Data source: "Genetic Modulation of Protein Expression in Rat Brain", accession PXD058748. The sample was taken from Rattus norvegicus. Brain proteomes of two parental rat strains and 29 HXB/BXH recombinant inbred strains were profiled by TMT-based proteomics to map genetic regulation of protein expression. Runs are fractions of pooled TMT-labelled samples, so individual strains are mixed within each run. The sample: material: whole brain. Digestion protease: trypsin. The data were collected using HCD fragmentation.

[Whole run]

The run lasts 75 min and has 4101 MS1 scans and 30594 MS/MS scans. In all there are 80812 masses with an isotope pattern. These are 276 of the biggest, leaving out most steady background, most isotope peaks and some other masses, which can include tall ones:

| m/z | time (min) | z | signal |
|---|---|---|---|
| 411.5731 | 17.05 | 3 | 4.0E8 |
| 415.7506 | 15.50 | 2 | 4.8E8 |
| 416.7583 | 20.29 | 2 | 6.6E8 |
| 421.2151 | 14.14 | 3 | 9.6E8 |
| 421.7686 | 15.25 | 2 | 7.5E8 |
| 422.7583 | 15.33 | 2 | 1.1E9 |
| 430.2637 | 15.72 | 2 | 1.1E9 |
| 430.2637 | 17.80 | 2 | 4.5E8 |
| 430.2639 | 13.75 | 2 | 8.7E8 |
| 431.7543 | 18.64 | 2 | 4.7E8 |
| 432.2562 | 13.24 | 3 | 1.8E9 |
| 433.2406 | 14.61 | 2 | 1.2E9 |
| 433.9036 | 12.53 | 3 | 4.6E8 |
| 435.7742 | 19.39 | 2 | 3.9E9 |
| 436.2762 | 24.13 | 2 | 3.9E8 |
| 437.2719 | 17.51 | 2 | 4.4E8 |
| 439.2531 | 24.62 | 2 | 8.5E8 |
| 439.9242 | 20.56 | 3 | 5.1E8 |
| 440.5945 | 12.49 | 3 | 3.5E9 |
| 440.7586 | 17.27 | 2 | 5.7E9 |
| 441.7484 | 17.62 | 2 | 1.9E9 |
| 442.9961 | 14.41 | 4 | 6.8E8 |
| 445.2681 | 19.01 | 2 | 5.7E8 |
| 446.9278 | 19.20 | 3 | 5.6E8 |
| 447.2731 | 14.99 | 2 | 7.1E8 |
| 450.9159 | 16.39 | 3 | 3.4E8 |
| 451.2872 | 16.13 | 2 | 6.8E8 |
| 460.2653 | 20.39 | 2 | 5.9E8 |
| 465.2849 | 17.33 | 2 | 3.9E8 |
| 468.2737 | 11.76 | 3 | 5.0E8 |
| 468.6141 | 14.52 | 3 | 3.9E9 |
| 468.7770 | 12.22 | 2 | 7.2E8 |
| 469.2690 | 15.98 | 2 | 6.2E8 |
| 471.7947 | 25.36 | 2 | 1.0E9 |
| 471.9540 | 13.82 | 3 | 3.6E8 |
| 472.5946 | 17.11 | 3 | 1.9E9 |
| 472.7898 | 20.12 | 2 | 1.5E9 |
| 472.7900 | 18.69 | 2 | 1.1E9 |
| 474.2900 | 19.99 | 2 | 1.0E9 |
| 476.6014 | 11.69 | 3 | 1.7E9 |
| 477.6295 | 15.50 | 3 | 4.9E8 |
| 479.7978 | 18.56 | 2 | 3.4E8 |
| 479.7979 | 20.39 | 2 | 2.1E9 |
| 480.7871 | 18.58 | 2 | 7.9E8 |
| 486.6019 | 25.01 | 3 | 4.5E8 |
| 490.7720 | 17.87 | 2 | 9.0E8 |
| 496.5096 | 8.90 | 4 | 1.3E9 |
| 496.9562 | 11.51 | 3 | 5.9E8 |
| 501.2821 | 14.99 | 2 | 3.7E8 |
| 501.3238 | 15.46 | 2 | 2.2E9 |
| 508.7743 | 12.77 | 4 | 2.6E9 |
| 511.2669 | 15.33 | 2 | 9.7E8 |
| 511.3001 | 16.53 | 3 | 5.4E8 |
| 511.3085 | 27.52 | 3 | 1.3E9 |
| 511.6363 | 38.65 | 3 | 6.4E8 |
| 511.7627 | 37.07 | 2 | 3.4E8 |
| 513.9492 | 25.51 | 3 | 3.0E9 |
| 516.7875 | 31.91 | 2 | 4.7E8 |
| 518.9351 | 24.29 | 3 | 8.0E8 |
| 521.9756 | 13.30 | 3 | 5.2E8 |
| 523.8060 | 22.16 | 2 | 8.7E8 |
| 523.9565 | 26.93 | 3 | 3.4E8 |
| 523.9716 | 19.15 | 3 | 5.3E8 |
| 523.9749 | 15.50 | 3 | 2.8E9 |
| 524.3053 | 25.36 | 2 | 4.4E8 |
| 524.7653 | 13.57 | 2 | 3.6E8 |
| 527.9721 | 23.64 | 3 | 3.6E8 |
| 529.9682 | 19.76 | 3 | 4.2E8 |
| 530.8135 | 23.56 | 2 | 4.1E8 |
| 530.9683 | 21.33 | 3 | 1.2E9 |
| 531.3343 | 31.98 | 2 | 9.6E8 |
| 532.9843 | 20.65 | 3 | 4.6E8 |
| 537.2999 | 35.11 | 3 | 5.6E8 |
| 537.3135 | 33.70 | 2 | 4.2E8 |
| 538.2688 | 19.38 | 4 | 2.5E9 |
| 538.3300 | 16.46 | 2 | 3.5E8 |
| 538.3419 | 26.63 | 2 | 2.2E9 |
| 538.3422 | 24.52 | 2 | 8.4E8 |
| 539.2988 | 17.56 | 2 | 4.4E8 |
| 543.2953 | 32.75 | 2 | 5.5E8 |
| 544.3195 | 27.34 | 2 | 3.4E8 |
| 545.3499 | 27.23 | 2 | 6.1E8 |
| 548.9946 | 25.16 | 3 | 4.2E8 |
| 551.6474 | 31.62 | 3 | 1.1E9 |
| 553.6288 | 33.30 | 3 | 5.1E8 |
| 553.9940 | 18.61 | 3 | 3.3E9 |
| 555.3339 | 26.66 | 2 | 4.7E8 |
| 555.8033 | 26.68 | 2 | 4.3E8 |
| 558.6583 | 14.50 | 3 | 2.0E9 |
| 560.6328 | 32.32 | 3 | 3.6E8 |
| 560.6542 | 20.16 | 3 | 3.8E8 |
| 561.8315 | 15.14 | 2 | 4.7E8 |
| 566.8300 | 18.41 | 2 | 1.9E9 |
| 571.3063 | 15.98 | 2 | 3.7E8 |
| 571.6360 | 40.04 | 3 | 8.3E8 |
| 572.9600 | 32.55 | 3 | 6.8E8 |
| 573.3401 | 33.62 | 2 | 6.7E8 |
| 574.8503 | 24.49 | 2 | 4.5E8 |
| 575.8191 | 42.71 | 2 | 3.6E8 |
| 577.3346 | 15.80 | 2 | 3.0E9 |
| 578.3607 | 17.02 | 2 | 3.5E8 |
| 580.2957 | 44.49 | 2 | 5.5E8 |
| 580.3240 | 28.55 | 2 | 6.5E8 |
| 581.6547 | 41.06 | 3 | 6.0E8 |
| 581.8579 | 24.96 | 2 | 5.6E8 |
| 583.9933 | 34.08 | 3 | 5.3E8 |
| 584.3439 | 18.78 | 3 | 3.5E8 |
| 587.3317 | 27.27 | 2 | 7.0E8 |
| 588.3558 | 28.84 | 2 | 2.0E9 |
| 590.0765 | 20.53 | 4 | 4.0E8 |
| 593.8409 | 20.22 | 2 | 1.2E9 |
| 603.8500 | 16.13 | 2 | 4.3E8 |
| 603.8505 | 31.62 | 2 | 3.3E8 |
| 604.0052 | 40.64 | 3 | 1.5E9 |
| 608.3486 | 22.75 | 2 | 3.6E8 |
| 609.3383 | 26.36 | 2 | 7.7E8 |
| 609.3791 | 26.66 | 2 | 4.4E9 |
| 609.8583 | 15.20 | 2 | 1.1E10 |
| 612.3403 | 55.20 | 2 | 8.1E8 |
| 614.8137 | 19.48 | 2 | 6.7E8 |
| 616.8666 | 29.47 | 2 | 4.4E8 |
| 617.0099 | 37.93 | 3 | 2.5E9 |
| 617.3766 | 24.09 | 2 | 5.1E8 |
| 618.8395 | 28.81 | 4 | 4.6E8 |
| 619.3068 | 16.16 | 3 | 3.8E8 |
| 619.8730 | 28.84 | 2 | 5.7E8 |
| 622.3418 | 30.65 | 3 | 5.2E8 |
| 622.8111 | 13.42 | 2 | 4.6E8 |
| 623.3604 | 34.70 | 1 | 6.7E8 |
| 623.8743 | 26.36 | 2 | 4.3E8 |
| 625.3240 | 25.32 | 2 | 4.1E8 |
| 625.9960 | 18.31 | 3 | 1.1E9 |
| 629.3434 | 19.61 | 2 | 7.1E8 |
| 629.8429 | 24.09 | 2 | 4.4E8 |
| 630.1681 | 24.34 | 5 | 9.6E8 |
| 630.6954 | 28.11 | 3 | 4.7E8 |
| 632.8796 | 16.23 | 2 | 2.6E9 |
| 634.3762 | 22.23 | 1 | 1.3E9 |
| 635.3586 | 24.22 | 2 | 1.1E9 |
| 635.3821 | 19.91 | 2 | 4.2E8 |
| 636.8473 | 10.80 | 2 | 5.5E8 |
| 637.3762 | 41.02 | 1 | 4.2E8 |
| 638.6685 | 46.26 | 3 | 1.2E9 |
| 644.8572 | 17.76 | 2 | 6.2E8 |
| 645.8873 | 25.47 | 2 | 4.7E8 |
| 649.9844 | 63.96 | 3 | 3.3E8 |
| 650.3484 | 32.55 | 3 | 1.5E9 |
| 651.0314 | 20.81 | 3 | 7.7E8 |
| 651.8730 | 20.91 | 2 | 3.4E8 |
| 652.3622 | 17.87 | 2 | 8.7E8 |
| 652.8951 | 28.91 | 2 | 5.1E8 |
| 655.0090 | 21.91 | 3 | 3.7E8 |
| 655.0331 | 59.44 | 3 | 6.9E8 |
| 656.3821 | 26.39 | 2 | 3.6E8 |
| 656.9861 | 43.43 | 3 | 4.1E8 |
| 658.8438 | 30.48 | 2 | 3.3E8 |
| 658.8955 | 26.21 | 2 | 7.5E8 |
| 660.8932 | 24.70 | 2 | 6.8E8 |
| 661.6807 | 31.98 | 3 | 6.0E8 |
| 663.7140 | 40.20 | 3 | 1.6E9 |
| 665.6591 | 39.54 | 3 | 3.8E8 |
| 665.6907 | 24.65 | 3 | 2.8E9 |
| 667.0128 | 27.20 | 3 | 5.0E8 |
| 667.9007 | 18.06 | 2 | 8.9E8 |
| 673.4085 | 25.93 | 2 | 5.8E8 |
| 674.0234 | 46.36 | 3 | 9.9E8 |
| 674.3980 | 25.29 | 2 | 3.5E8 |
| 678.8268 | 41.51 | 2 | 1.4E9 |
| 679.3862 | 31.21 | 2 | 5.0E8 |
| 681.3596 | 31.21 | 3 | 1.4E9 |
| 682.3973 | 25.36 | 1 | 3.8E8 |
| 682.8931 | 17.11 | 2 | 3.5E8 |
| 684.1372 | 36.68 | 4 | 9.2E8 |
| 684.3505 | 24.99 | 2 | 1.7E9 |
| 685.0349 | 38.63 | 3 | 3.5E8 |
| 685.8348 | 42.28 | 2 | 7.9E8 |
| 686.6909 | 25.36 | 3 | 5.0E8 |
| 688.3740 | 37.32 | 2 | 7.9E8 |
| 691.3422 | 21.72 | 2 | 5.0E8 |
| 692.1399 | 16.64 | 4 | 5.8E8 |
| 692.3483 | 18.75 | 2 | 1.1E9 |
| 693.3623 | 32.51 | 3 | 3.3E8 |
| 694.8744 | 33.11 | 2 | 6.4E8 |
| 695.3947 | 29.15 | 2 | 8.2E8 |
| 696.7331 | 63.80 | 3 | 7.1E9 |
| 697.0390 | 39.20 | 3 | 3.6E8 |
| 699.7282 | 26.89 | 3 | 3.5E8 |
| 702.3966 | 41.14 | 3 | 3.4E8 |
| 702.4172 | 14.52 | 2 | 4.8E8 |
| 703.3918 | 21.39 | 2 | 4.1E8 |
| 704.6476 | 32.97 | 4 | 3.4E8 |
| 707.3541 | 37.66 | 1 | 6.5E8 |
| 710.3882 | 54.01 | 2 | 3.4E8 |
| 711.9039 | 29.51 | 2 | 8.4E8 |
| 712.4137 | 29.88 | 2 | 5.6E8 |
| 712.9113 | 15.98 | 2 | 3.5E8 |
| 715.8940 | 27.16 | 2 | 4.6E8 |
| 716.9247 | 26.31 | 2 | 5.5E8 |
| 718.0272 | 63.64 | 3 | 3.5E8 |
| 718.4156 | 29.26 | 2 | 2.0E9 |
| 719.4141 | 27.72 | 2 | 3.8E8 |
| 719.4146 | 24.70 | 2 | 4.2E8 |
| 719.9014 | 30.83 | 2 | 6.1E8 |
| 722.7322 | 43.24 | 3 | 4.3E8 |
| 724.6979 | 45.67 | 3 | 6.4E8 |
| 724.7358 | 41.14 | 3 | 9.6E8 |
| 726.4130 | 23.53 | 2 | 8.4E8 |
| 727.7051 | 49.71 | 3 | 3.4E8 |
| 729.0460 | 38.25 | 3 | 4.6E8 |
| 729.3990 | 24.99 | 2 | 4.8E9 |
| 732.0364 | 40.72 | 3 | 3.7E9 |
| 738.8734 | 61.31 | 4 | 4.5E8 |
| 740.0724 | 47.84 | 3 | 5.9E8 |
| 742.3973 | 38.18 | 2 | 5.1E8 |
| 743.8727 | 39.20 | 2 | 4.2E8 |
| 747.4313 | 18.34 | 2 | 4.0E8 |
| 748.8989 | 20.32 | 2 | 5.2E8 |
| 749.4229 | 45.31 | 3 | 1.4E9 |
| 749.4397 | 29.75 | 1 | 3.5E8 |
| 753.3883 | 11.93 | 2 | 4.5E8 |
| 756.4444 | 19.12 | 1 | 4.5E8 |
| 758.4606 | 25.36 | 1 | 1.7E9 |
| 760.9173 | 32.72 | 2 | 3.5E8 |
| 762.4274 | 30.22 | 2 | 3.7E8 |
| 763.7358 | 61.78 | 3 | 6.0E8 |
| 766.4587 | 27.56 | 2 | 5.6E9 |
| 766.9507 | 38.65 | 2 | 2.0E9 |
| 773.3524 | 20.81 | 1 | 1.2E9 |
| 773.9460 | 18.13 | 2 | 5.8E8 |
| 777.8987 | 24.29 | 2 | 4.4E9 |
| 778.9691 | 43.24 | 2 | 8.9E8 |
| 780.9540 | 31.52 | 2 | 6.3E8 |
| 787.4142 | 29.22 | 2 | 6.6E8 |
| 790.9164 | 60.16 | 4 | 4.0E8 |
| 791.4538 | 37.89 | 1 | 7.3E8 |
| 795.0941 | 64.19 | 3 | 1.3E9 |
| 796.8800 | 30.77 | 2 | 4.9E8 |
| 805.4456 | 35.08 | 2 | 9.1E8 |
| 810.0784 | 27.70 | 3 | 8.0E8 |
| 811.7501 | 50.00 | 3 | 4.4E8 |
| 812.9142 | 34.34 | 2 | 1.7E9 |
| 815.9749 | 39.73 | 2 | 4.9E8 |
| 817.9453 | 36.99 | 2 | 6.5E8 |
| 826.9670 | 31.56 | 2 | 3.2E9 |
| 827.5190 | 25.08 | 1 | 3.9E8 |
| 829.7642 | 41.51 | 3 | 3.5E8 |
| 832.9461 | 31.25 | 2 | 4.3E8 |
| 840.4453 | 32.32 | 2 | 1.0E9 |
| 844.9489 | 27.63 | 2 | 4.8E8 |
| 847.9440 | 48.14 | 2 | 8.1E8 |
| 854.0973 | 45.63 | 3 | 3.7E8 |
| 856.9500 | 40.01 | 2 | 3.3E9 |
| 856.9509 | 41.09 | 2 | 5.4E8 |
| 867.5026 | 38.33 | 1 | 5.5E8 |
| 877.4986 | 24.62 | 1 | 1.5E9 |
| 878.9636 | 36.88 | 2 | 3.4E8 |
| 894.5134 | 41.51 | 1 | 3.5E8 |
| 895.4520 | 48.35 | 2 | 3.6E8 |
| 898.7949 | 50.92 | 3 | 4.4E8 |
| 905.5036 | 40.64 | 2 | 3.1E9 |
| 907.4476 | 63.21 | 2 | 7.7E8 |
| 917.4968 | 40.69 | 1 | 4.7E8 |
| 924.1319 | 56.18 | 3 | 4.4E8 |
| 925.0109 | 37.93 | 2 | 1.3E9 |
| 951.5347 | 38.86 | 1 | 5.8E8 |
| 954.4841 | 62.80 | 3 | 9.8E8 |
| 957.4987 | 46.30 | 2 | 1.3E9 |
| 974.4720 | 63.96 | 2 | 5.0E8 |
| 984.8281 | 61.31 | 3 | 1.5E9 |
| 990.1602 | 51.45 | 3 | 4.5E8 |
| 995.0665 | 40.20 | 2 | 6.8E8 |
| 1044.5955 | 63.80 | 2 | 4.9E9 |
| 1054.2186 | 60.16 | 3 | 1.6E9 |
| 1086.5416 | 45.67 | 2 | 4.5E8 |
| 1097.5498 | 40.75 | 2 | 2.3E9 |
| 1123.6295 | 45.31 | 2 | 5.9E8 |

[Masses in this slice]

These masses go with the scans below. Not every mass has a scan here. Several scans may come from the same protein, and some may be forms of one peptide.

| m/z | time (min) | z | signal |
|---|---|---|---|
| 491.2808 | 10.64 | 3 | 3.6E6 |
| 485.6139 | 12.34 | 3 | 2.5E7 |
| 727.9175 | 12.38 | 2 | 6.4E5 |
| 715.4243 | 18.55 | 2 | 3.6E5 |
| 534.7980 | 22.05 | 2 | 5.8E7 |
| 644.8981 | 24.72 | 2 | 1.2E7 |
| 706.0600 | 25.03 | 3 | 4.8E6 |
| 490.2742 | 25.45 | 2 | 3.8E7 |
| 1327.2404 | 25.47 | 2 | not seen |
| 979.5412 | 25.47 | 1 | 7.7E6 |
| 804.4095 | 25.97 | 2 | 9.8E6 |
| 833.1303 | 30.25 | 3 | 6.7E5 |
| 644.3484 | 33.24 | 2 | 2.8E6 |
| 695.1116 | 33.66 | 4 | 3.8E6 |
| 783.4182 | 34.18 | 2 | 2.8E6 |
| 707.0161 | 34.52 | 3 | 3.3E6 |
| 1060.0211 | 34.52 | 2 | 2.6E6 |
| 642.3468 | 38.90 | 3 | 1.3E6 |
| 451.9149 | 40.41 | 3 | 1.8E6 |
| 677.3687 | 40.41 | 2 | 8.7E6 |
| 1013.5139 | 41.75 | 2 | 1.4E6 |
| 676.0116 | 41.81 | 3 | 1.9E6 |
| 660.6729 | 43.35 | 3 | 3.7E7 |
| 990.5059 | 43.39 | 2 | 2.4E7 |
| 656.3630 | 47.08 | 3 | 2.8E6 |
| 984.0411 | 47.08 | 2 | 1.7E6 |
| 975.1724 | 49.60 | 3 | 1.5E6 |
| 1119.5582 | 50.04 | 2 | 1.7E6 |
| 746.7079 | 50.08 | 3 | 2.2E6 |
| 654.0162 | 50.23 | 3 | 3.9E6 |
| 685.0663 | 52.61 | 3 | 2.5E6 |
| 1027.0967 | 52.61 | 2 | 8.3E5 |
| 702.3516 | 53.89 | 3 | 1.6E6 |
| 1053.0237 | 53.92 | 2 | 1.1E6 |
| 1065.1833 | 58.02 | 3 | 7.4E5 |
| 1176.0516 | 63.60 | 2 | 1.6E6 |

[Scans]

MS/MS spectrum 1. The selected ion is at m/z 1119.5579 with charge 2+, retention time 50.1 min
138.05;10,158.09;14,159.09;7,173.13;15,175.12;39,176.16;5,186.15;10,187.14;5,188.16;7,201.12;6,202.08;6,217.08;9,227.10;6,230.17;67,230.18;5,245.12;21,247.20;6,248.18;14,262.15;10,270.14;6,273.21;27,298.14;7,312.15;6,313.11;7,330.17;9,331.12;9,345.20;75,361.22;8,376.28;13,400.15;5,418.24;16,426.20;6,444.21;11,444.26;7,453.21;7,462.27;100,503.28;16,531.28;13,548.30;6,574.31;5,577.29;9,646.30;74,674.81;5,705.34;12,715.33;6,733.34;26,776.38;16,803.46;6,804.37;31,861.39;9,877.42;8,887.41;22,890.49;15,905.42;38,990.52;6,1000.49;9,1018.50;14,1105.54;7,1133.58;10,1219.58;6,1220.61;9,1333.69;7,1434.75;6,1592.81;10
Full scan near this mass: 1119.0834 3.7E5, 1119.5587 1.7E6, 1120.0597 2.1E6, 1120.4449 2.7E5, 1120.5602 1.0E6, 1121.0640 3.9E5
Labelled peaks: 175.12 y1; 262.15 y2; 361.22 y3; 462.27 y4; 577.29 y5; 803.46 y7; 890.49 y8; 1133.58 y10; 1220.61 y11; 1333.69 y12; 1434.75 y13; 1592.81 y15; 345.20 b1; 531.28 b2; 646.30 b3; 733.34 b4; 804.37 b5; 905.42 b6; 1018.50 b7; 1105.54 b8; 1219.58 b9; 158.09 y1-NH3; 245.12 y2-NH3; 444.26 y4-H2O; 715.33 b4-H2O; 887.41 b6-H2O; 1000.49 b7-H2O; 503.28 a2; 705.34 a4; 776.38 a5; 877.42 a6; 990.52 a7; 173.13 internal LS-CO; 201.12 internal LS; 202.08 internal SN; 217.08 internal ES; 312.15 internal ESL-H2O; 313.11 internal SNE-H2O; 330.17 internal ESL; 331.12 internal SNE; 444.21 internal LSNE; 159.09 imm. W; 230.17 tag ion
Peptide candidates:
1) (tmt)-DWDSATLSNESLLDTVSR (0.99)

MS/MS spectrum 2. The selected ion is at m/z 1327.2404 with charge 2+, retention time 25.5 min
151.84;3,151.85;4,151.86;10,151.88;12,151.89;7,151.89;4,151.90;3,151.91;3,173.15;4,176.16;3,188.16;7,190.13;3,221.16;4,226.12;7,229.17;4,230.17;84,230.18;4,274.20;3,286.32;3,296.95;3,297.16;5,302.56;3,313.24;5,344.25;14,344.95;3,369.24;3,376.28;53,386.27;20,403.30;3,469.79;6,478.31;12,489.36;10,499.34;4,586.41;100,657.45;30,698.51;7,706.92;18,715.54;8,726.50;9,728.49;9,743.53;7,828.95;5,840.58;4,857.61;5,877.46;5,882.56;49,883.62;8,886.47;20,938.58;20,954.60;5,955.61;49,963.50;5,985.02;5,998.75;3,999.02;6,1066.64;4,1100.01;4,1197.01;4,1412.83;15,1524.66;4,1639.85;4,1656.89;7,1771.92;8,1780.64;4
Labelled peaks: 376.28 y1; 489.36 y2; 586.41 y3; 657.45 y4; 728.49 y5; 882.56 y7; 386.27 b1; 743.53 b2; 840.58 b3; 955.61 b4; 1412.83 b8; 1656.89 b10; 828.95 b10++; 1771.92 b11; 886.47 b11++; 963.50 b13++; 999.02 b14++; 726.50 b2-NH3; 938.58 b4-NH3; 1066.64 b5-NH3; 877.46 b11-H2O++; 715.54 a2; 226.12 internal PGA; 297.16 internal PGAA; 230.17 tag ion
Peptide candidates:
1) (tmt)-RK(tmt)PDQTLDEDDPGAAPLK(tmt) (0.99)

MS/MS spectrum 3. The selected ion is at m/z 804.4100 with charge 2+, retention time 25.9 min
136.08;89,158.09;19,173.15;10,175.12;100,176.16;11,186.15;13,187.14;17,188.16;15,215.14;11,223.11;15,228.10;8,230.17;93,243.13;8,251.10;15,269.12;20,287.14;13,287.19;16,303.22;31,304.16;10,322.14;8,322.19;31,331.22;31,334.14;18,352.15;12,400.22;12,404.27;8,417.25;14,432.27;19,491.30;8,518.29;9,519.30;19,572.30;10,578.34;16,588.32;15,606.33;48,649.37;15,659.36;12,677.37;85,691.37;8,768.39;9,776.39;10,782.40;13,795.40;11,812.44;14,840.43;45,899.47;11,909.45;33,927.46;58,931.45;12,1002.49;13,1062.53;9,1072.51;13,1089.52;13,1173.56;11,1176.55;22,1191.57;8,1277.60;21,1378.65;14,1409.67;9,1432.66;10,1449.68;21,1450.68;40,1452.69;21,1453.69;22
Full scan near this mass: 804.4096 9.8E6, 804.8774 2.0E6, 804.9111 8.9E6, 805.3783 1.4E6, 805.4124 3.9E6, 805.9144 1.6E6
Labelled peaks: 175.12 y1; 304.16 y2; 417.25 y3; 518.29 y4; 768.39 y6; 931.45 y7; 1002.49 y8; 1089.52 y9; 1176.55 y10; 1277.60 y11; 331.22 b1; 432.27 b2; 519.30 b3; 606.33 b4; 677.37 b5; 840.43 b6; 927.46 b7; 1191.57 b9; 158.09 y1-NH3; 287.14 y2-NH3; 400.22 y3-NH3; 588.32 b4-H2O; 659.36 b5-H2O; 909.45 b7-H2O; 1072.51 b8-H2O; 1173.56 b9-H2O; 303.22 a1; 404.27 a2; 491.30 a3; 578.34 a4; 649.37 a5; 812.44 a6; 899.47 a7; 795.40 precursor-H2O++; 187.14 internal TL-CO; 215.14 internal TL; 223.11 internal YS-CO; 243.13 internal LE; 251.10 internal YS; 322.14 internal SAY; 334.14 internal SYT-H2O; 352.15 internal SYT; 136.08 imm. Y; 230.17 tag ion
Peptide candidates:
1) (tmt)-TTSSAYSYTLER (0.99)

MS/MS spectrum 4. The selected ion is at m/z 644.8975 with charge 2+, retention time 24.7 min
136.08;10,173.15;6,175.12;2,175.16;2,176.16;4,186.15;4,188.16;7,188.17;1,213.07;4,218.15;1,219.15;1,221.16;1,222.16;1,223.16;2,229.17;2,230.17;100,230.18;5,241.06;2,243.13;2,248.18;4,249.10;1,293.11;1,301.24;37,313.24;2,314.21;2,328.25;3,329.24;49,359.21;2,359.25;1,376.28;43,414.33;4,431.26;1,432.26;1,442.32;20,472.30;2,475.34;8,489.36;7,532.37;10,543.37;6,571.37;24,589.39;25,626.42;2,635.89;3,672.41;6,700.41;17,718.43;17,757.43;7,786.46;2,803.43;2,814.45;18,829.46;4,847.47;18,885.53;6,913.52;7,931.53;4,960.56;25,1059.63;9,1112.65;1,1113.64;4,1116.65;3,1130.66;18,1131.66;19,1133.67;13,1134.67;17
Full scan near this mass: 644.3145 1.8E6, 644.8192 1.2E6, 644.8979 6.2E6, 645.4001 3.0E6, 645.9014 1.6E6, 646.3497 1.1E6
Labelled peaks: 376.28 y1; 489.36 y2; 718.43 y4; 847.47 y5; 960.56 y6; 329.24 b1; 442.32 b2; 571.37 b3; 913.52 b6; 359.25 y1-NH3; 829.46 y5-H2O; 301.24 a1; 414.33 a2; 543.37 a3; 885.53 a6; 635.89 precursor-H2O++; 243.13 internal LE; 230.17 tag ion
Peptide candidates:
1) (tmt)-VLEDNLK(tmt) (0.55)

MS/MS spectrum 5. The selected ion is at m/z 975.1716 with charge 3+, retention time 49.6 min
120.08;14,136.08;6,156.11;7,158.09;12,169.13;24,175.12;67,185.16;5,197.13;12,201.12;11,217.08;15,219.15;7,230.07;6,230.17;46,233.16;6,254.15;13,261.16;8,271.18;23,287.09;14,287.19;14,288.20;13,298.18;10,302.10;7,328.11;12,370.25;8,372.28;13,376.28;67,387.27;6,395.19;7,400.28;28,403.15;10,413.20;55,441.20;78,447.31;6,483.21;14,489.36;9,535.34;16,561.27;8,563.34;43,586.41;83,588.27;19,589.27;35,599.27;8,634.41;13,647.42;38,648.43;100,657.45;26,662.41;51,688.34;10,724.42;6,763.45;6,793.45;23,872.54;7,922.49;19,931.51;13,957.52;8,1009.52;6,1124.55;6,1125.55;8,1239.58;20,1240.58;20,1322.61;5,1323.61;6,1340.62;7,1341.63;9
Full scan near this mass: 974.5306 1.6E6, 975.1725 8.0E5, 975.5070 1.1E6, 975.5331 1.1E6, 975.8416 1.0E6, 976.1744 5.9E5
Labelled peaks: 376.28 y1; 489.36 y2; 586.41 y3; 657.45 y4; 872.54 y6; 287.19 b1; 400.28 b2; 563.34 b3; 662.41 b4; 793.45 b5; 922.49 b6; 1009.52 b7; 1124.55 b8; 1239.58 b9; 1340.62 b10; 1322.61 b10-H2O; 372.28 a2; 535.34 a3; 634.41 a4; 298.18 internal TPV; 302.10 internal DAD; 403.15 internal TDAD; 413.20 internal DTPV; 599.27 internal PVTDAD; 136.08 imm. Y; 230.17 tag ion; 1125.55 b8 iso1; 1240.58 b9 iso1; 1323.61 b10-H2O iso1; 1341.63 b10 iso1
Peptide candidates:
1) (tmt)-GIYVMESDDTPVTDADLSQAPIK(tmt) (0.99)

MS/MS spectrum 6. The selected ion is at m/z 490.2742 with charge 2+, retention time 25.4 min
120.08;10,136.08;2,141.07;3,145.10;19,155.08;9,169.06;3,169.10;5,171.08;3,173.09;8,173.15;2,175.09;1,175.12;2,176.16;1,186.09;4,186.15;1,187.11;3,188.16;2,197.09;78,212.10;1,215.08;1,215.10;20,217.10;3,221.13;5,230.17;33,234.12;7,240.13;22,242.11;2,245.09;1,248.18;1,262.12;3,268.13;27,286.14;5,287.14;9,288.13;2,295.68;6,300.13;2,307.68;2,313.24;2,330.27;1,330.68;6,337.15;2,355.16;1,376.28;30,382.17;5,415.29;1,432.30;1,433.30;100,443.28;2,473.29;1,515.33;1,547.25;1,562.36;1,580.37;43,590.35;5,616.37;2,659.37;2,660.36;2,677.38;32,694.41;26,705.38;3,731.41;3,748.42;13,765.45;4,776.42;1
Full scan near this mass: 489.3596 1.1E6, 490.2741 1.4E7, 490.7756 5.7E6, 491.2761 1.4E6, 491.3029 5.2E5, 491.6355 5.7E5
Labelled peaks: 376.28 y1; 433.30 y2; 580.37 y3; 694.41 y4; 765.45 y5; 215.10 b2; 286.14 b3; 547.25 b5; 415.29 y2-H2O; 562.36 y3-H2O; 677.38 y4-NH3; 748.42 y5-NH3; 197.09 b2-H2O; 268.13 b3-H2O; 382.17 b4-H2O; 187.11 a2; 145.10 internal TA-CO; 155.08 internal TA-H2O; 173.09 internal TA; 186.09 internal AN; 234.12 internal NF-CO; 262.12 internal NF; 287.14 internal TAN; 120.08 imm. F; 230.17 tag ion
Peptide candidates:
1) (ac)-ATANFGK(tmt) (0.99)

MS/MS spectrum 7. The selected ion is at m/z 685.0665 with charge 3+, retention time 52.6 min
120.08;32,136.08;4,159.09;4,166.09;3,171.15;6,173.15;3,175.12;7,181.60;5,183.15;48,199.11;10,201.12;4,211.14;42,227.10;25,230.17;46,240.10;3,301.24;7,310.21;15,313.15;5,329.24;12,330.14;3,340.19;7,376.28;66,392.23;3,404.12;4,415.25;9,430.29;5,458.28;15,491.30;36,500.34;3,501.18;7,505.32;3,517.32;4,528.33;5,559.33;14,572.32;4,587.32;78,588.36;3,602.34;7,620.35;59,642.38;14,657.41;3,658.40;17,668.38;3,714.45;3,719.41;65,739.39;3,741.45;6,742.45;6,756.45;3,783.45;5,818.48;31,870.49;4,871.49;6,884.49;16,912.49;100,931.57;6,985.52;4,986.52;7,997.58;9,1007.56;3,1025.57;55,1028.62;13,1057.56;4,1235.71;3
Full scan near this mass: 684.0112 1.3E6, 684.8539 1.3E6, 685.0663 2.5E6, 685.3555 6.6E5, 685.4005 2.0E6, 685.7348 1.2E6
Labelled peaks: 376.28 y1; 491.30 y2; 620.35 y3; 719.41 y4; 818.48 y5; 931.57 y6; 1028.62 y7; 329.24 b1; 458.28 b2; 587.32 b3; 783.45 b5; 912.49 b6; 1025.57 b7; 1235.71 b9; 602.34 y3-H2O; 668.38 b4-H2O; 1007.56 b7-H2O; 301.24 a1; 430.29 a2; 559.33 a3; 884.49 a6; 997.58 a7; 183.15 internal LP-CO; 199.11 internal PE-CO; 211.14 internal LP; 227.10 internal PE; 310.21 internal PLV; 340.19 internal PEL; 230.17 tag ion
Peptide candidates:
1) (tmt)-VEEVPELPLVVEDK(tmt) (0.99)

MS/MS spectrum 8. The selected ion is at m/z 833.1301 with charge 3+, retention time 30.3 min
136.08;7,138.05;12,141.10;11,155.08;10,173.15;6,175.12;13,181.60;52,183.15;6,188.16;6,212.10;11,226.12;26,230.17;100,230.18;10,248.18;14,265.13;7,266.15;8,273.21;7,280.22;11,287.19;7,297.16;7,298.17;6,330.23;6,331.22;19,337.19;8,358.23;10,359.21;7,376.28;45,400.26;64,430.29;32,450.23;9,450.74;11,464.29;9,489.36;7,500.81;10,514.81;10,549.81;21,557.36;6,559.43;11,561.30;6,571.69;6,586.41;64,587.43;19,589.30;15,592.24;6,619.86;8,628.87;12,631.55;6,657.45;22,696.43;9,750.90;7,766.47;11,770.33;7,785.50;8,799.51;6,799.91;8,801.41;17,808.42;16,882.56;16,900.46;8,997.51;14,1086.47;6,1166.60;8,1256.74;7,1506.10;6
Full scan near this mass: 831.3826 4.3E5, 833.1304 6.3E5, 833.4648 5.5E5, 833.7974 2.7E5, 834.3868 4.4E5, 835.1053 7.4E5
Relative to scan 2, the neutral mass is about 156.10 Da lighter. Shared peaks include that scan's y1, y2, y3, y4 and y7. Moved by the same mass, divided by the ion's charge: scan 2's b2 to 587.43 (b1 here), b4 to 799.51 (b3 here), b8 to 1256.74 (b7 here), b10++ to 750.90 (b9++ here), b11++ to 808.42 (b10++ here).
Labelled peaks: 376.28 y1; 489.36 y2; 586.41 y3; 657.45 y4; 785.50 y6; 882.56 y7; 587.43 b1; 799.51 b3; 400.26 b3++; 464.29 b4++; 514.81 b5++; 1256.74 b7; 628.87 b7++; 750.90 b9++; 808.42 b10++; 619.86 b7-H2O++; 559.43 a1; 226.12 internal PGA; 297.16 internal PGAA; 230.17 tag ion
Peptide candidates:
1) (tmt)-K(tmt)PDQTLDEDDPGAAPLK(tmt) (0.99)

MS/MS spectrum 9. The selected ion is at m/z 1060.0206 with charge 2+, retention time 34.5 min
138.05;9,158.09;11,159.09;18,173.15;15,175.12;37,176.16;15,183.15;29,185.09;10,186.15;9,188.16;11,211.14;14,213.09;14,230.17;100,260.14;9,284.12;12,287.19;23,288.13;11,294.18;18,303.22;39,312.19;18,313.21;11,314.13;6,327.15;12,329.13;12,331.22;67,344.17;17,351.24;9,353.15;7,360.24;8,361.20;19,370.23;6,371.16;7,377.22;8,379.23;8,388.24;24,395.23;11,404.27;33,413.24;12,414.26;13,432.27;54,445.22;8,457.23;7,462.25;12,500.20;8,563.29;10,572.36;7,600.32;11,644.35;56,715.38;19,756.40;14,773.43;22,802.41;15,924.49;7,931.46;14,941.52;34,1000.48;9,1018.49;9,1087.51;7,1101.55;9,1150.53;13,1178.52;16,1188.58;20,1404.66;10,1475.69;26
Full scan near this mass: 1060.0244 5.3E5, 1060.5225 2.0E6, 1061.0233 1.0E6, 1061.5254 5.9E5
Labelled peaks: 175.12 y1; 361.20 y2; 462.25 y3; 563.29 y4; 773.43 y6; 941.52 y8; 1101.55 y9; 1188.58 y10; 1404.66 y12; 1475.69 y13; 331.22 b1; 432.27 b2; 644.35 b4; 715.38 b5; 802.41 b6; 931.46 b7; 1018.49 b8; 1178.52 b9; 158.09 y1-NH3; 344.17 y2-NH3; 445.22 y3-NH3; 756.40 y6-NH3; 924.49 y8-NH3; 414.26 b2-H2O; 1000.48 b8-H2O; 303.22 a1; 404.27 a2; 1150.53 a9; 183.15 internal PL-CO; 185.09 internal PD-CO; 211.14 internal PL; 213.09 internal PD; 260.14 internal TW-CO; 284.12 internal PDA; 288.13 internal TW; 294.18 internal PLT-H2O; 312.19 internal PLT; 314.13 internal TPD; 329.13 internal C(cam)PA; 371.16 internal PDAS; 379.23 internal PAPL; 413.24 internal PLTT; 500.20 internal PDASE; 159.09 imm. W; 230.17 tag ion
Peptide candidates:
1) (tmt)-TTPDASESC(cam)PAPLTTWR (0.99)

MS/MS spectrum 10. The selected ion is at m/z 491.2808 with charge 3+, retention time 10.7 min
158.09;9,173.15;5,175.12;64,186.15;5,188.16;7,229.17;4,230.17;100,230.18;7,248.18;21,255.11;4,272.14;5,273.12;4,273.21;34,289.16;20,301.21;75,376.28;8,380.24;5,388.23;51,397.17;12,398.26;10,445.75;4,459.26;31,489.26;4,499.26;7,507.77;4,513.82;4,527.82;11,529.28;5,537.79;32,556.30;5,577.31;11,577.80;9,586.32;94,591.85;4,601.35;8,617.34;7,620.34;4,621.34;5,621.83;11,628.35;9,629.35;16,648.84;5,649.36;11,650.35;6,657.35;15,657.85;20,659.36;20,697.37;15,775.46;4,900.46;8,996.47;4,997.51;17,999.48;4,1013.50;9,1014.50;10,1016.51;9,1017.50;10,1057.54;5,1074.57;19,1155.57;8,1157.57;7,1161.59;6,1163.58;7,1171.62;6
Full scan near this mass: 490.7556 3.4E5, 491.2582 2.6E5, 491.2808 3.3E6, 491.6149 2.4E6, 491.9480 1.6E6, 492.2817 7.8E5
Labelled peaks: 175.12 y1; 775.46 y4; 388.23 y4++; 445.75 y5++; 489.26 y6++; 1074.57 y7; 537.79 y7++; 1171.62 y8; 586.32 y8++; 301.21 b1; 398.26 b2; 697.37 b5; 527.82 b6++; 591.85 b7++; 649.36 b8++; 158.09 y1-NH3; 272.14 y2-H2O; 273.12 y2-NH3; 1057.54 y7-NH3; 529.28 y7-NH3++; 577.31 y8-H2O++; 577.80 y8-NH3++; 273.21 a1; 397.17 internal PPSD; 601.35 internal DK(tmt)Q; 900.46 internal PSDK(tmt)QD; 230.17 tag ion
Peptide candidates:
1) (tmt)-APPSDK(tmt)QDR (0.99)

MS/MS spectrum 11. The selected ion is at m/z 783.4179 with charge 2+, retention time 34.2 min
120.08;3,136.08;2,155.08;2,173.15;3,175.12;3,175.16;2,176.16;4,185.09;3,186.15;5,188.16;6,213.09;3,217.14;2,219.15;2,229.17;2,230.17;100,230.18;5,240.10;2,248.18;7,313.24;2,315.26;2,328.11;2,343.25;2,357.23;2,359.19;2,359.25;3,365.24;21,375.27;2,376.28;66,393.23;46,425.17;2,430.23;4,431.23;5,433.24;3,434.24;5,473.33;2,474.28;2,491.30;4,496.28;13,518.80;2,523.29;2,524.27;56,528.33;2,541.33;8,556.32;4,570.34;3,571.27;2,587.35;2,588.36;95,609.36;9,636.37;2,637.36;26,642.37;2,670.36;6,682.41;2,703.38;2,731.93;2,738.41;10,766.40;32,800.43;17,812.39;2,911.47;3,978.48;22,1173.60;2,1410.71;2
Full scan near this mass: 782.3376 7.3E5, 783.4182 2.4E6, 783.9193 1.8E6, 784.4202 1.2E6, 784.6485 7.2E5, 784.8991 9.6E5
Labelled peaks: 376.28 y1; 491.30 y2; 588.36 y3; 703.38 y4; 800.43 y5; 1173.60 y8; 393.23 b1; 524.27 b2; 637.36 b3; 766.40 b4; 978.48 b6; 359.25 y1-NH3; 474.28 y2-NH3; 570.34 y3-H2O; 911.47 y6-H2O; 365.24 a1; 496.28 a2; 609.36 a3; 738.41 a4; 185.09 internal PD-CO; 213.09 internal PD; 328.11 internal DPD; 425.17 internal PDPD; 136.08 imm. Y; 230.17 tag ion
Peptide candidates:
1) (tmt)-YMLEPDPDK(tmt) (0.99)

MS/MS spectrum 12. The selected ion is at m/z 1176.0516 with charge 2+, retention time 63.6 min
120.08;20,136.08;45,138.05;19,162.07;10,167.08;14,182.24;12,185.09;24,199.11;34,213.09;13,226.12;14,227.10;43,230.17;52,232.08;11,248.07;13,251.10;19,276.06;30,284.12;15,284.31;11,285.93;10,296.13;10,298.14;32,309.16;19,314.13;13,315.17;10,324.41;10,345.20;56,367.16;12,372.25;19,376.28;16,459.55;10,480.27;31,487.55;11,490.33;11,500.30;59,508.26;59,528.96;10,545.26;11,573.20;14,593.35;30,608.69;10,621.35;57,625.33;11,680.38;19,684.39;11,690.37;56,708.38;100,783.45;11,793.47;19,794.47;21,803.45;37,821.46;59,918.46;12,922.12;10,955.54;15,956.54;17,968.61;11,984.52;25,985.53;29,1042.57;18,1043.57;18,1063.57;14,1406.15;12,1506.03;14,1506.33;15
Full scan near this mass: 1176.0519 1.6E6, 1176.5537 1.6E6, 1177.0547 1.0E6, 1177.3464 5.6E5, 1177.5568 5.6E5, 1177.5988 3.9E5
Labelled peaks: 345.20 b1; 508.26 b2; 621.35 b3; 708.38 b4; 821.46 b5; 984.52 b6; 690.37 b4-H2O; 803.45 b5-H2O; 480.27 a2; 593.35 a3; 680.38 a4; 793.47 a5; 296.13 internal SPE-H2O; 298.14 internal PEA; 314.13 internal SPE; 573.20 internal PEAC(cam)D; 136.08 imm. Y; 230.17 tag ion; 985.53 b6 iso1
Peptide candidates:
1) (tmt)-DYLSLYLQDSPEAC(cam)DYGL (0.90)

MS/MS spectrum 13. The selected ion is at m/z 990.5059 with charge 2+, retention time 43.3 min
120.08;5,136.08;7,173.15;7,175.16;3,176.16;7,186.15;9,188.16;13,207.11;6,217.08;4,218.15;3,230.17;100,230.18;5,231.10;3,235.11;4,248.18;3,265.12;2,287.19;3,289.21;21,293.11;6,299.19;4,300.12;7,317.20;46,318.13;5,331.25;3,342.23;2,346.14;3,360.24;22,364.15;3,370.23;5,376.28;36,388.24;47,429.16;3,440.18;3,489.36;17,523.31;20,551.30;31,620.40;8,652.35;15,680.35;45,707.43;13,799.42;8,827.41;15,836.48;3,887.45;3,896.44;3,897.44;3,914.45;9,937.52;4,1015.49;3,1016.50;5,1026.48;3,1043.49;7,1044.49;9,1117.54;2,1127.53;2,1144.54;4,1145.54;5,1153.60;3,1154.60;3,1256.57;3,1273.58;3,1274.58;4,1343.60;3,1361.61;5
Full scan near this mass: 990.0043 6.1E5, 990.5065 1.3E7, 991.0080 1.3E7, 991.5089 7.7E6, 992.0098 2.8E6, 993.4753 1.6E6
Labelled peaks: 376.28 y1; 489.36 y2; 620.40 y3; 707.43 y4; 836.48 y5; 937.52 y6; 1153.60 y8; 317.20 b1; 388.24 b2; 551.30 b3; 680.35 b4; 827.41 b5; 914.45 b6; 1043.49 b7; 1144.54 b8; 1273.58 b9; 370.23 b2-H2O; 896.44 b6-H2O; 289.21 a1; 360.24 a2; 523.31 a3; 652.35 a4; 799.42 a5; 1015.49 a7; 207.11 internal AY-CO; 217.08 internal SE; 231.10 internal ET; 235.11 internal AY; 265.12 internal YE-CO; 293.11 internal YE; 300.12 internal SET-H2O; 318.13 internal SET; 346.14 internal AYE-H2O; 364.15 internal AYE; 440.18 internal YEF; 120.08 imm. F; 136.08 imm. Y; 230.17 tag ion; 897.44 b6-H2O iso1; 1044.49 b7 iso1; 1145.54 b8 iso1; 1154.60 y8 iso1; 1274.58 b9 iso1
Peptide candidates:
1) (tmt)-SAYEFSETESMLK(tmt) (0.99)

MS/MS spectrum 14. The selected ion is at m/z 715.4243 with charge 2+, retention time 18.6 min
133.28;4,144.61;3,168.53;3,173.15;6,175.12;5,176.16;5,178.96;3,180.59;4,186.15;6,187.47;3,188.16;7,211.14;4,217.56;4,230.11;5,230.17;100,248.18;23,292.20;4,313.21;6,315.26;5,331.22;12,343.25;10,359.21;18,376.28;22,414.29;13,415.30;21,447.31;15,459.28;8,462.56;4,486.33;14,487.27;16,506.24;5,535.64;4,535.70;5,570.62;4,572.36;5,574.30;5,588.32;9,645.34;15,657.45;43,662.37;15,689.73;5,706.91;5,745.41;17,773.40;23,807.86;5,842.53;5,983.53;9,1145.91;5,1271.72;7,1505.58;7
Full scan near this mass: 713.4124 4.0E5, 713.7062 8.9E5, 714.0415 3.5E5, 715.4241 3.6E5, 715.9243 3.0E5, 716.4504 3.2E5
Labelled peaks: 376.28 y1; 447.31 y2; 657.45 y4; 842.53 y6; 359.21 b1; 487.27 b2; 588.32 b3; 645.34 b4; 773.40 b5; 983.53 b7; 331.22 a1; 459.28 a2; 745.41 a5; 706.91 precursor-NH3++; 230.17 tag ion
Peptide candidates:
1) (tmt)-EQTGQPLAK(tmt) (0.99)

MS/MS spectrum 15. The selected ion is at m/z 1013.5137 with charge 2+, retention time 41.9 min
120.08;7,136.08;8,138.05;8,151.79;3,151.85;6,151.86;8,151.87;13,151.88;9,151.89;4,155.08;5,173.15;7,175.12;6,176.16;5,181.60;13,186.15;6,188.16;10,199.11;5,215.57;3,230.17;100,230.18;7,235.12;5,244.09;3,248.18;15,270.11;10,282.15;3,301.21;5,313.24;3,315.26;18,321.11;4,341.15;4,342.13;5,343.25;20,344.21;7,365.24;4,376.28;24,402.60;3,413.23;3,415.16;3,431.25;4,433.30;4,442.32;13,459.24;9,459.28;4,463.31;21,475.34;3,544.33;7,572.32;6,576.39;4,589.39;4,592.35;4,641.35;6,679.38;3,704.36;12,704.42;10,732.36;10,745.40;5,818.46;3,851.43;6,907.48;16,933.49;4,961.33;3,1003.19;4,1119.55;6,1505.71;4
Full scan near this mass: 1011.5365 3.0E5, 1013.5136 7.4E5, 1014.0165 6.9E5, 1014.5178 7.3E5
Labelled peaks: 376.28 y1; 463.31 y2; 592.35 y3; 679.38 y4; 907.48 y6; 343.25 b1; 442.32 b2; 589.39 b3; 704.42 b4; 818.46 b5; 933.49 b6; 1119.55 b8; 315.26 a1; 120.08 imm. F; 230.17 tag ion
Peptide candidates:
1) (tmt)-IVFDNDADPMSESK(tmt) (0.99)

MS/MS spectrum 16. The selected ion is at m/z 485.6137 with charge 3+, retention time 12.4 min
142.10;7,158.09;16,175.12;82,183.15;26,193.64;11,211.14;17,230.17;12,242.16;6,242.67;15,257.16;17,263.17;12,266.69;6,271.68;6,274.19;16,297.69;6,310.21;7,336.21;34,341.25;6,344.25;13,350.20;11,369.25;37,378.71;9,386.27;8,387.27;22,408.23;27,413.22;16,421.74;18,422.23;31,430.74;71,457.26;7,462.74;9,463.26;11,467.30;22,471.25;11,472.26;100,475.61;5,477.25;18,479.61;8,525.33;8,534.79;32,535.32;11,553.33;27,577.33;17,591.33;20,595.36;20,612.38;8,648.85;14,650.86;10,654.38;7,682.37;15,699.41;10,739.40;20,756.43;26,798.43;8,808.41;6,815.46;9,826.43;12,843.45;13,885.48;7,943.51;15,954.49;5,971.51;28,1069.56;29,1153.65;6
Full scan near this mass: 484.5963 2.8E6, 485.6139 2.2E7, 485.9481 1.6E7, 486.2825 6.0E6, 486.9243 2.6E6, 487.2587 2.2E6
Labelled peaks: 175.12 y1; 274.19 y2; 387.27 y3; 242.67 y4++; 612.38 y5; 699.41 y6; 885.48 y8; 1069.56 y10; 386.27 b1; 193.64 b1++; 350.20 b4++; 378.71 b5++; 843.45 b6; 422.23 b6++; 971.51 b7; 534.79 b8++; 591.33 b9++; 158.09 y1-NH3; 257.16 y2-NH3; 467.30 y4-NH3; 595.36 y5-NH3; 553.33 b3-NH3; 682.37 b4-NH3; 739.40 b5-NH3; 826.43 b6-NH3; 413.22 b6-H2O++; 954.49 b7-NH3; 477.25 b7-H2O++; 815.46 a6; 943.51 a7; 479.61 precursor-H2O+++; 183.15 internal PL-CO; 211.14 internal PL; 310.21 internal PLV; 230.17 tag ion
Peptide candidates:
1) (tmt)-RPSEGSQPLVR (0.99)

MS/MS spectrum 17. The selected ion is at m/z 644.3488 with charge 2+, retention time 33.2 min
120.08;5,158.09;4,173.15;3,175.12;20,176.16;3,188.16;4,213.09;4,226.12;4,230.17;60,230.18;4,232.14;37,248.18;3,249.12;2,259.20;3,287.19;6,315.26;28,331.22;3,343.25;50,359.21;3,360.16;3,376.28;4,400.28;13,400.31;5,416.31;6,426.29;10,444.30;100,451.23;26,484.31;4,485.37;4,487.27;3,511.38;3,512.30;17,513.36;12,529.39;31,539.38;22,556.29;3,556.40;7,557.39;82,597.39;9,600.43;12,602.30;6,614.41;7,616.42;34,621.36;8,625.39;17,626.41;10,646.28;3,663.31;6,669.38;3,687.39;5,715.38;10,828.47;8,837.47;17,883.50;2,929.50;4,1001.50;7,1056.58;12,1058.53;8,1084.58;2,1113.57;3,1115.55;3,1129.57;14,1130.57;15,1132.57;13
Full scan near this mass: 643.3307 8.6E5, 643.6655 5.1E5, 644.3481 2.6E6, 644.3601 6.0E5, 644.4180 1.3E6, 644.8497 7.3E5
Labelled peaks: 175.12 y1; 451.23 y3; 663.31 y5; 1001.50 y8; 287.19 b1; 512.30 b3; 625.39 b4; 837.47 b6; 158.09 y1-NH3; 646.28 y5-NH3; 259.20 a1; 484.31 a3; 597.39 a4; 120.08 imm. F; 230.17 tag ion
Peptide candidates:
1) (tmt)-GPQLPDFER (0.99)

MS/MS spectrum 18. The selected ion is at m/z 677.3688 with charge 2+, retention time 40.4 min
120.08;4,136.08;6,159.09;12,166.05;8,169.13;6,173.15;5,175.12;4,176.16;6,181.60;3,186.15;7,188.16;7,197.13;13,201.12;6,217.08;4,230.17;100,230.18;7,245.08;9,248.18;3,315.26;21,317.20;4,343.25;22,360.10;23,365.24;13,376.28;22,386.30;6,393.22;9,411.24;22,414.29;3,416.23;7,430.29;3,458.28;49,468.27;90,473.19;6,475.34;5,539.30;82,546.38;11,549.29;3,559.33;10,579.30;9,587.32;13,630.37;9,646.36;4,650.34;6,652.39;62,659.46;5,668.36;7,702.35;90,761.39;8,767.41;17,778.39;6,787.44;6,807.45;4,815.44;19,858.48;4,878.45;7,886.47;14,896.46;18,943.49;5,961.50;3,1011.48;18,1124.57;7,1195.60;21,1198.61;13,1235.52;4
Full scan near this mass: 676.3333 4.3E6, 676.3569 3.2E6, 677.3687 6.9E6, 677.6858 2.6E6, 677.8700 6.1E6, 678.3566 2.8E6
Labelled peaks: 376.28 y1; 767.41 y4; 896.46 y5; 1011.48 y6; 343.25 b1; 458.28 b2; 587.32 b3; 878.45 y5-H2O; 315.26 a1; 430.29 a2; 559.33 a3; 668.36 precursor-H2O++; 120.08 imm. F; 230.17 tag ion
Peptide candidates:
1) (tmt)-IDEEFDK(tmt) (0.85)

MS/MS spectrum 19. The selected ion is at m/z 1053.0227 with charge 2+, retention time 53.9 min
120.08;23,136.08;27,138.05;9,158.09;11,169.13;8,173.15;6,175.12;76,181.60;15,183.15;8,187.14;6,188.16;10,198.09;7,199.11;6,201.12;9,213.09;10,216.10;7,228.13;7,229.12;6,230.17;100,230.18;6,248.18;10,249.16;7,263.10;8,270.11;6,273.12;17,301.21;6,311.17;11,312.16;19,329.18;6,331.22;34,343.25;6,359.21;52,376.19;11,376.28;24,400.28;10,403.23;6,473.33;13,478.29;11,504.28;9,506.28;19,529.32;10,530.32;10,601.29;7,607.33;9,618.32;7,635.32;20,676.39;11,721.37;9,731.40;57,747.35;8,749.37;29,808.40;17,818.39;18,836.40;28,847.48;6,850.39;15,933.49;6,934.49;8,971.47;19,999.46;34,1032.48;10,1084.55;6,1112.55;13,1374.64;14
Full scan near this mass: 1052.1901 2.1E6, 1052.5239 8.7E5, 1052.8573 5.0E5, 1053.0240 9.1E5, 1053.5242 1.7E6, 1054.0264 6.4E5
Labelled peaks: 175.12 y1; 403.23 y3; 504.28 y4; 618.32 y5; 731.40 y6; 359.21 b1; 506.28 b2; 635.32 b3; 749.37 b4; 836.40 b5; 999.46 b6; 1112.55 b7; 1374.64 b9; 158.09 y1-NH3; 273.12 y2-NH3; 601.29 y5-NH3; 818.39 b5-H2O; 331.22 a1; 478.29 a2; 607.33 a3; 721.37 a4; 808.40 a5; 971.47 a6; 1084.55 a7; 198.09 internal NT-H2O; 201.12 internal DI-CO; 216.10 internal NT; 228.13 internal IN; 229.12 internal DI; 263.10 internal FD; 311.17 internal INT-H2O; 329.18 internal INT; 376.19 internal IFD; 120.08 imm. F; 136.08 imm. Y; 230.17 tag ion
Peptide candidates:
1) (tmt)-EFENSYIFDINTIDR (0.99)

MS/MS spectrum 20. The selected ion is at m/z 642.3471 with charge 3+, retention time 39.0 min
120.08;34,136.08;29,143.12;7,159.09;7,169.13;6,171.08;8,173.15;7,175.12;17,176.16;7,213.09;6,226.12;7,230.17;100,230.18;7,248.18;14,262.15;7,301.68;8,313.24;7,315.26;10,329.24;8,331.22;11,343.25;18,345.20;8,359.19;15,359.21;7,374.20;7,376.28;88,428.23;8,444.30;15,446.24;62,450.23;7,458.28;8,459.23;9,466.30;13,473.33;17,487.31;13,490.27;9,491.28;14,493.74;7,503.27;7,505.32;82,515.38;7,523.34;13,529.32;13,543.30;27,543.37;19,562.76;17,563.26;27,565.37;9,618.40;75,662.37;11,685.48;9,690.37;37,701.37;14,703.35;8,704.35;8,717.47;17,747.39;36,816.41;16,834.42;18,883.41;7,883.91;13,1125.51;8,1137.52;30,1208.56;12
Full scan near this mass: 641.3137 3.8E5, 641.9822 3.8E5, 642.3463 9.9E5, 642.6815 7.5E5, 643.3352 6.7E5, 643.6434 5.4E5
Labelled peaks: 376.28 y1; 505.32 y2; 618.40 y3; 717.47 y4; 331.22 b1; 446.24 b2; 543.30 b3; 690.37 b4; 747.39 b5; 834.42 b6; 1137.52 b9; 1208.56 b10; 487.31 y2-H2O; 428.23 b2-H2O; 816.41 b6-H2O; 662.37 a4; 213.09 internal DP; 120.08 imm. F; 230.17 tag ion
Peptide candidates:
1) (tmt)-TDPFGSTSDAVIEK(tmt) (0.99)

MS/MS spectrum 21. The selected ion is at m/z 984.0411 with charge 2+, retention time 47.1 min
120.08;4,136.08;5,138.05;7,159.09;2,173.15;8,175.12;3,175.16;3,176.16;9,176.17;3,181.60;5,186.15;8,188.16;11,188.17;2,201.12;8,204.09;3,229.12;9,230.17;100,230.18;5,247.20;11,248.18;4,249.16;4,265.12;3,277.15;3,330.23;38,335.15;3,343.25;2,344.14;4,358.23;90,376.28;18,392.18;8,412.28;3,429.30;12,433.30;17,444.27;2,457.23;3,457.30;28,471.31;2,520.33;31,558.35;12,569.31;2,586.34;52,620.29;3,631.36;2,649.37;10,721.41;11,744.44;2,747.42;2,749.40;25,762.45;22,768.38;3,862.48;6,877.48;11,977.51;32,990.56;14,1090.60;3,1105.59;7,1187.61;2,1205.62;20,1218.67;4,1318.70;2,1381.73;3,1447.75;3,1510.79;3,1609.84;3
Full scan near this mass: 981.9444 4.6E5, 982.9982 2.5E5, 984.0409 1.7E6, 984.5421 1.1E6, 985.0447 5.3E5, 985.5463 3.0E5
Labelled peaks: 376.28 y1; 433.30 y2; 520.33 y3; 649.37 y4; 762.45 y5; 877.48 y6; 990.56 y7; 1105.59 y8; 1218.67 y9; 1381.73 y10; 1510.79 y11; 1609.84 y12; 358.23 b1; 457.30 b2; 586.34 b3; 749.40 b4; 862.48 b5; 977.51 b6; 1090.60 b7; 1205.62 b8; 1318.70 b9; 1447.75 b10; 631.36 y4-H2O; 744.44 y5-H2O; 569.31 b3-NH3; 1187.61 b8-H2O; 330.23 a1; 429.30 a2; 558.35 a3; 721.41 a4; 201.12 internal VE-CO; 229.12 internal VE; 249.16 internal YL-CO; 277.15 internal YL; 344.14 internal DLD; 392.18 internal VEY; 457.23 internal LDLD; 136.08 imm. Y; 230.17 tag ion
Peptide candidates:
1) (tmt)-QVEYLDLDLESGK(tmt) (0.99)

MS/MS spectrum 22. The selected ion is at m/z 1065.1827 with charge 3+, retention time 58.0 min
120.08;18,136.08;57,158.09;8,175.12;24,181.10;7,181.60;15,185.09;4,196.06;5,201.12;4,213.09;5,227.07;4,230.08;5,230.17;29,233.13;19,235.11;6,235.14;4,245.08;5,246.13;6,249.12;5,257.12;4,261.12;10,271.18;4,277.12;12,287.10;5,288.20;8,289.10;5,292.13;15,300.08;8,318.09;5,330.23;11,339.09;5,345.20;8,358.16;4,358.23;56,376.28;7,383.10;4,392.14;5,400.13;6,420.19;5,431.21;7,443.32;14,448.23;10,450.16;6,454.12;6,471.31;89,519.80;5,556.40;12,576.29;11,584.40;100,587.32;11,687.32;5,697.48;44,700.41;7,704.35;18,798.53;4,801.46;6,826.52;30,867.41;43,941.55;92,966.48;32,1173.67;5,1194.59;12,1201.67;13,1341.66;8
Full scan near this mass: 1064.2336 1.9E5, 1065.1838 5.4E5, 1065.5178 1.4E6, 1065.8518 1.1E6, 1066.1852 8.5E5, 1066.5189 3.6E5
Labelled peaks: 175.12 y1; 288.20 y2; 448.23 y3; 576.29 y4; 704.35 y5; 867.41 y6; 966.48 y7; 1194.59 y9; 1341.66 y10; 358.23 b1; 471.31 b2; 584.40 b3; 697.48 b4; 826.52 b5; 941.55 b6; 1201.67 b8; 158.09 y1-NH3; 271.18 y2-NH3; 431.21 y3-NH3; 687.32 y5-NH3; 330.23 a1; 443.32 a2; 556.40 a3; 798.53 a5; 1173.67 a8; 185.09 internal DP-CO; 213.09 internal DP; 227.07 internal ED-H2O; 230.08 internal ND; 233.13 internal PY-CO; 245.08 internal ED; 249.12 internal FE-CO; 257.12 internal QQ; 261.12 internal PY; 277.12 internal FE; 287.10 internal GND; 289.10 internal QC(cam); 292.13 internal YQ; 300.08 internal DSD-H2O; 318.09 internal DSD; 358.16 internal IED; 392.14 internal DFE; 420.19 internal YQQ; 450.16 internal YGND; 120.08 imm. F; 136.08 imm. Y; 230.17 tag ion
Peptide candidates:
1) (tmt)-QLIIEDPYYGNDSDFEVVYQQC(cam)LR (0.99)

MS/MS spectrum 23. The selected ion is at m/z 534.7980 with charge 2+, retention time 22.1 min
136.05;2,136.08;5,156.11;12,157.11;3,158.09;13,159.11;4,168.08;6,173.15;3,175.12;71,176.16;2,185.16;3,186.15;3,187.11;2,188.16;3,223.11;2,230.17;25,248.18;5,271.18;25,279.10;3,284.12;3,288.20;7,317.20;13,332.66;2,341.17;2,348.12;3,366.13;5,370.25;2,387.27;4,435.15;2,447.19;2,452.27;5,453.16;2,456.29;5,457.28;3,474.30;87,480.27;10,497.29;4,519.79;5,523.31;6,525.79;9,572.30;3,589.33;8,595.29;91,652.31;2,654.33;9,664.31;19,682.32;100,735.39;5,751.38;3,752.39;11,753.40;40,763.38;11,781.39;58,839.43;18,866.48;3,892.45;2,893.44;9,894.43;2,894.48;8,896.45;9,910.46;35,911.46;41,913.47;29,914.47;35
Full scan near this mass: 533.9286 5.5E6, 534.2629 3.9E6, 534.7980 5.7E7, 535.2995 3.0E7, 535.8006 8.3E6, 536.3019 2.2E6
Labelled peaks: 175.12 y1; 288.20 y2; 387.27 y3; 474.30 y4; 589.33 y5; 752.39 y6; 317.20 b1; 480.27 b2; 595.29 b3; 682.32 b4; 781.39 b5; 894.48 b6; 157.11 y1-H2O; 158.09 y1-NH3; 271.18 y2-NH3; 370.25 y3-NH3; 456.29 y4-H2O; 457.28 y4-NH3; 572.30 y5-NH3; 664.31 b4-H2O; 763.38 b5-H2O; 452.27 a2; 654.33 a4; 753.40 a5; 866.48 a6; 525.79 precursor-H2O++; 159.11 internal SV-CO; 187.11 internal SV; 279.10 internal YD; 348.12 internal YDS-H2O; 366.13 internal YDS; 136.08 imm. Y; 230.17 tag ion
Peptide candidates:
1) (tmt)-SYDSVIR (0.99)

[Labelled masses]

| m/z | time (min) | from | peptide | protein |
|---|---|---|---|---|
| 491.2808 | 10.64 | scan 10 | (tmt)-APPSDK(tmt)QDR | Hspa4l |
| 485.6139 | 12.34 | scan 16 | (tmt)-RPSEGSQPLVR | Camsap1 |
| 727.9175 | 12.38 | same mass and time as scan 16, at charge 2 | (tmt)-RPSEGSQPLVR | Camsap1 |
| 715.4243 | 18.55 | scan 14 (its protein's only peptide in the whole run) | (tmt)-EQTGQPLAK(tmt) | Malt1 (rests on one peptide) |
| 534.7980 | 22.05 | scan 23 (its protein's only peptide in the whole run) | (tmt)-SYDSVIR | Grm3 (rests on one peptide) |
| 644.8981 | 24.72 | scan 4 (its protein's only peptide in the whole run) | (tmt)-VLEDNLK(tmt) (uncertain) | Hbe1l-ps1 (or a close relative), if the peptide is right (rests on one peptide) |
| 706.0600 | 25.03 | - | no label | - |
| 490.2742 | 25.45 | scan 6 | (ac)-ATANFGK(tmt) | Kif2a |
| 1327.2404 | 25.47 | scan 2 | (tmt)-RK(tmt)PDQTLDEDDPGAAPLK(tmt) | Bsg |
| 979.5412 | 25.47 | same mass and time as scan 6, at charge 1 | (ac)-ATANFGK(tmt) | Kif2a |
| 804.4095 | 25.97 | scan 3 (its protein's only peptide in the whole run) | (tmt)-TTSSAYSYTLER | Pdpr (rests on one peptide) |
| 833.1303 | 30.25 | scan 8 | (tmt)-K(tmt)PDQTLDEDDPGAAPLK(tmt) | Bsg |
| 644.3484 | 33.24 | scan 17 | (tmt)-GPQLPDFER | Herc1 |
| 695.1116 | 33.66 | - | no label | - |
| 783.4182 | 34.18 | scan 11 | (tmt)-YMLEPDPDK(tmt) | Aak1 |
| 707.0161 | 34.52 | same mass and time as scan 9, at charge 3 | (tmt)-TTPDASESC(cam)PAPLTTWR | Camsap1 |
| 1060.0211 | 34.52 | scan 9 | (tmt)-TTPDASESC(cam)PAPLTTWR | Camsap1 |
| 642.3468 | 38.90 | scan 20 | (tmt)-TDPFGSTSDAVIEK(tmt) | Aak1 |
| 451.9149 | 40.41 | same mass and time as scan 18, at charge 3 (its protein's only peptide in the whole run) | (tmt)-IDEEFDK(tmt) | Mef2d (rests on one peptide) |
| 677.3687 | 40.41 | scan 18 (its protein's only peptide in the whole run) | (tmt)-IDEEFDK(tmt) | Mef2d (rests on one peptide) |
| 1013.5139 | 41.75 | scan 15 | (tmt)-IVFDNDADPMSESK(tmt) | Itga6 |
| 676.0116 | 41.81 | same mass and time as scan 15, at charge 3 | (tmt)-IVFDNDADPMSESK(tmt) | Itga6 |
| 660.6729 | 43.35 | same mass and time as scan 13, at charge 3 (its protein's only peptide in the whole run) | (tmt)-SAYEFSETESMLK(tmt) | Lta4h (rests on one peptide) |
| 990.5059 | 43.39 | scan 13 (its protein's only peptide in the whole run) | (tmt)-SAYEFSETESMLK(tmt) | Lta4h (rests on one peptide) |
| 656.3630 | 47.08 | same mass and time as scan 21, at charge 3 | (tmt)-QVEYLDLDLESGK(tmt) | Gab1 |
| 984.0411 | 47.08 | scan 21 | (tmt)-QVEYLDLDLESGK(tmt) | Gab1 |
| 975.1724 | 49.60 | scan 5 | (tmt)-GIYVMESDDTPVTDADLSQAPIK(tmt) | Camsap1 |
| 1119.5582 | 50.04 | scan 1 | (tmt)-DWDSATLSNESLLDTVSR | Herc1 |
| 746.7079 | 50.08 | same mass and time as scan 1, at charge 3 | (tmt)-DWDSATLSNESLLDTVSR | Herc1 |
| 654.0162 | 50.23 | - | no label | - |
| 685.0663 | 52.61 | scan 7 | (tmt)-VEEVPELPLVVEDK(tmt) | Rpl4 |
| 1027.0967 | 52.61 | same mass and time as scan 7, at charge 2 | (tmt)-VEEVPELPLVVEDK(tmt) | Rpl4 |
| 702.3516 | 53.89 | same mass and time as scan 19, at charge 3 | (tmt)-EFENSYIFDINTIDR | Gab1 |
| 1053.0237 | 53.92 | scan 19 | (tmt)-EFENSYIFDINTIDR | Gab1 |
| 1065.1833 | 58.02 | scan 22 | (tmt)-QLIIEDPYYGNDSDFEVVYQQC(cam)LR | Acp1 |
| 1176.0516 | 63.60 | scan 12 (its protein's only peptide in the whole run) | (tmt)-DYLSLYLQDSPEAC(cam)DYGL | Gsto1 (rests on one peptide) |

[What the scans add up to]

- Scans 1 and 17: 2 peptides of HECT and RLD domain containing E3 ubiquitin protein ligase family member 1 (Herc1, A0A0G2JTT6). These scans cover residues 59-67 and 1248-1265 of its 4869 residues.
- Scans 2 and 8: 2 peptides of Basigin (Bsg, P26453). These scans cover residues 352-369 of its 388 residues.
- Scans 5, 9 and 16: 3 peptides of Calmodulin-regulated spectrin-associated protein 1 (Camsap1, D3Z8E6). These scans cover residues 117-139, 645-655 and 857-873 of its 1604 residues.
- Scans 11 and 20: 2 peptides of AP2-associated protein kinase 1 (Aak1, P0C1X8). These scans cover residues 291-299 and 812-825 of its 962 residues.
- Scans 19 and 21: 2 peptides of GRB2-associated binding protein 1 (Gab1, A0ABK0M2Z7). These scans cover residues 78-92 and 681-693 of its 751 residues.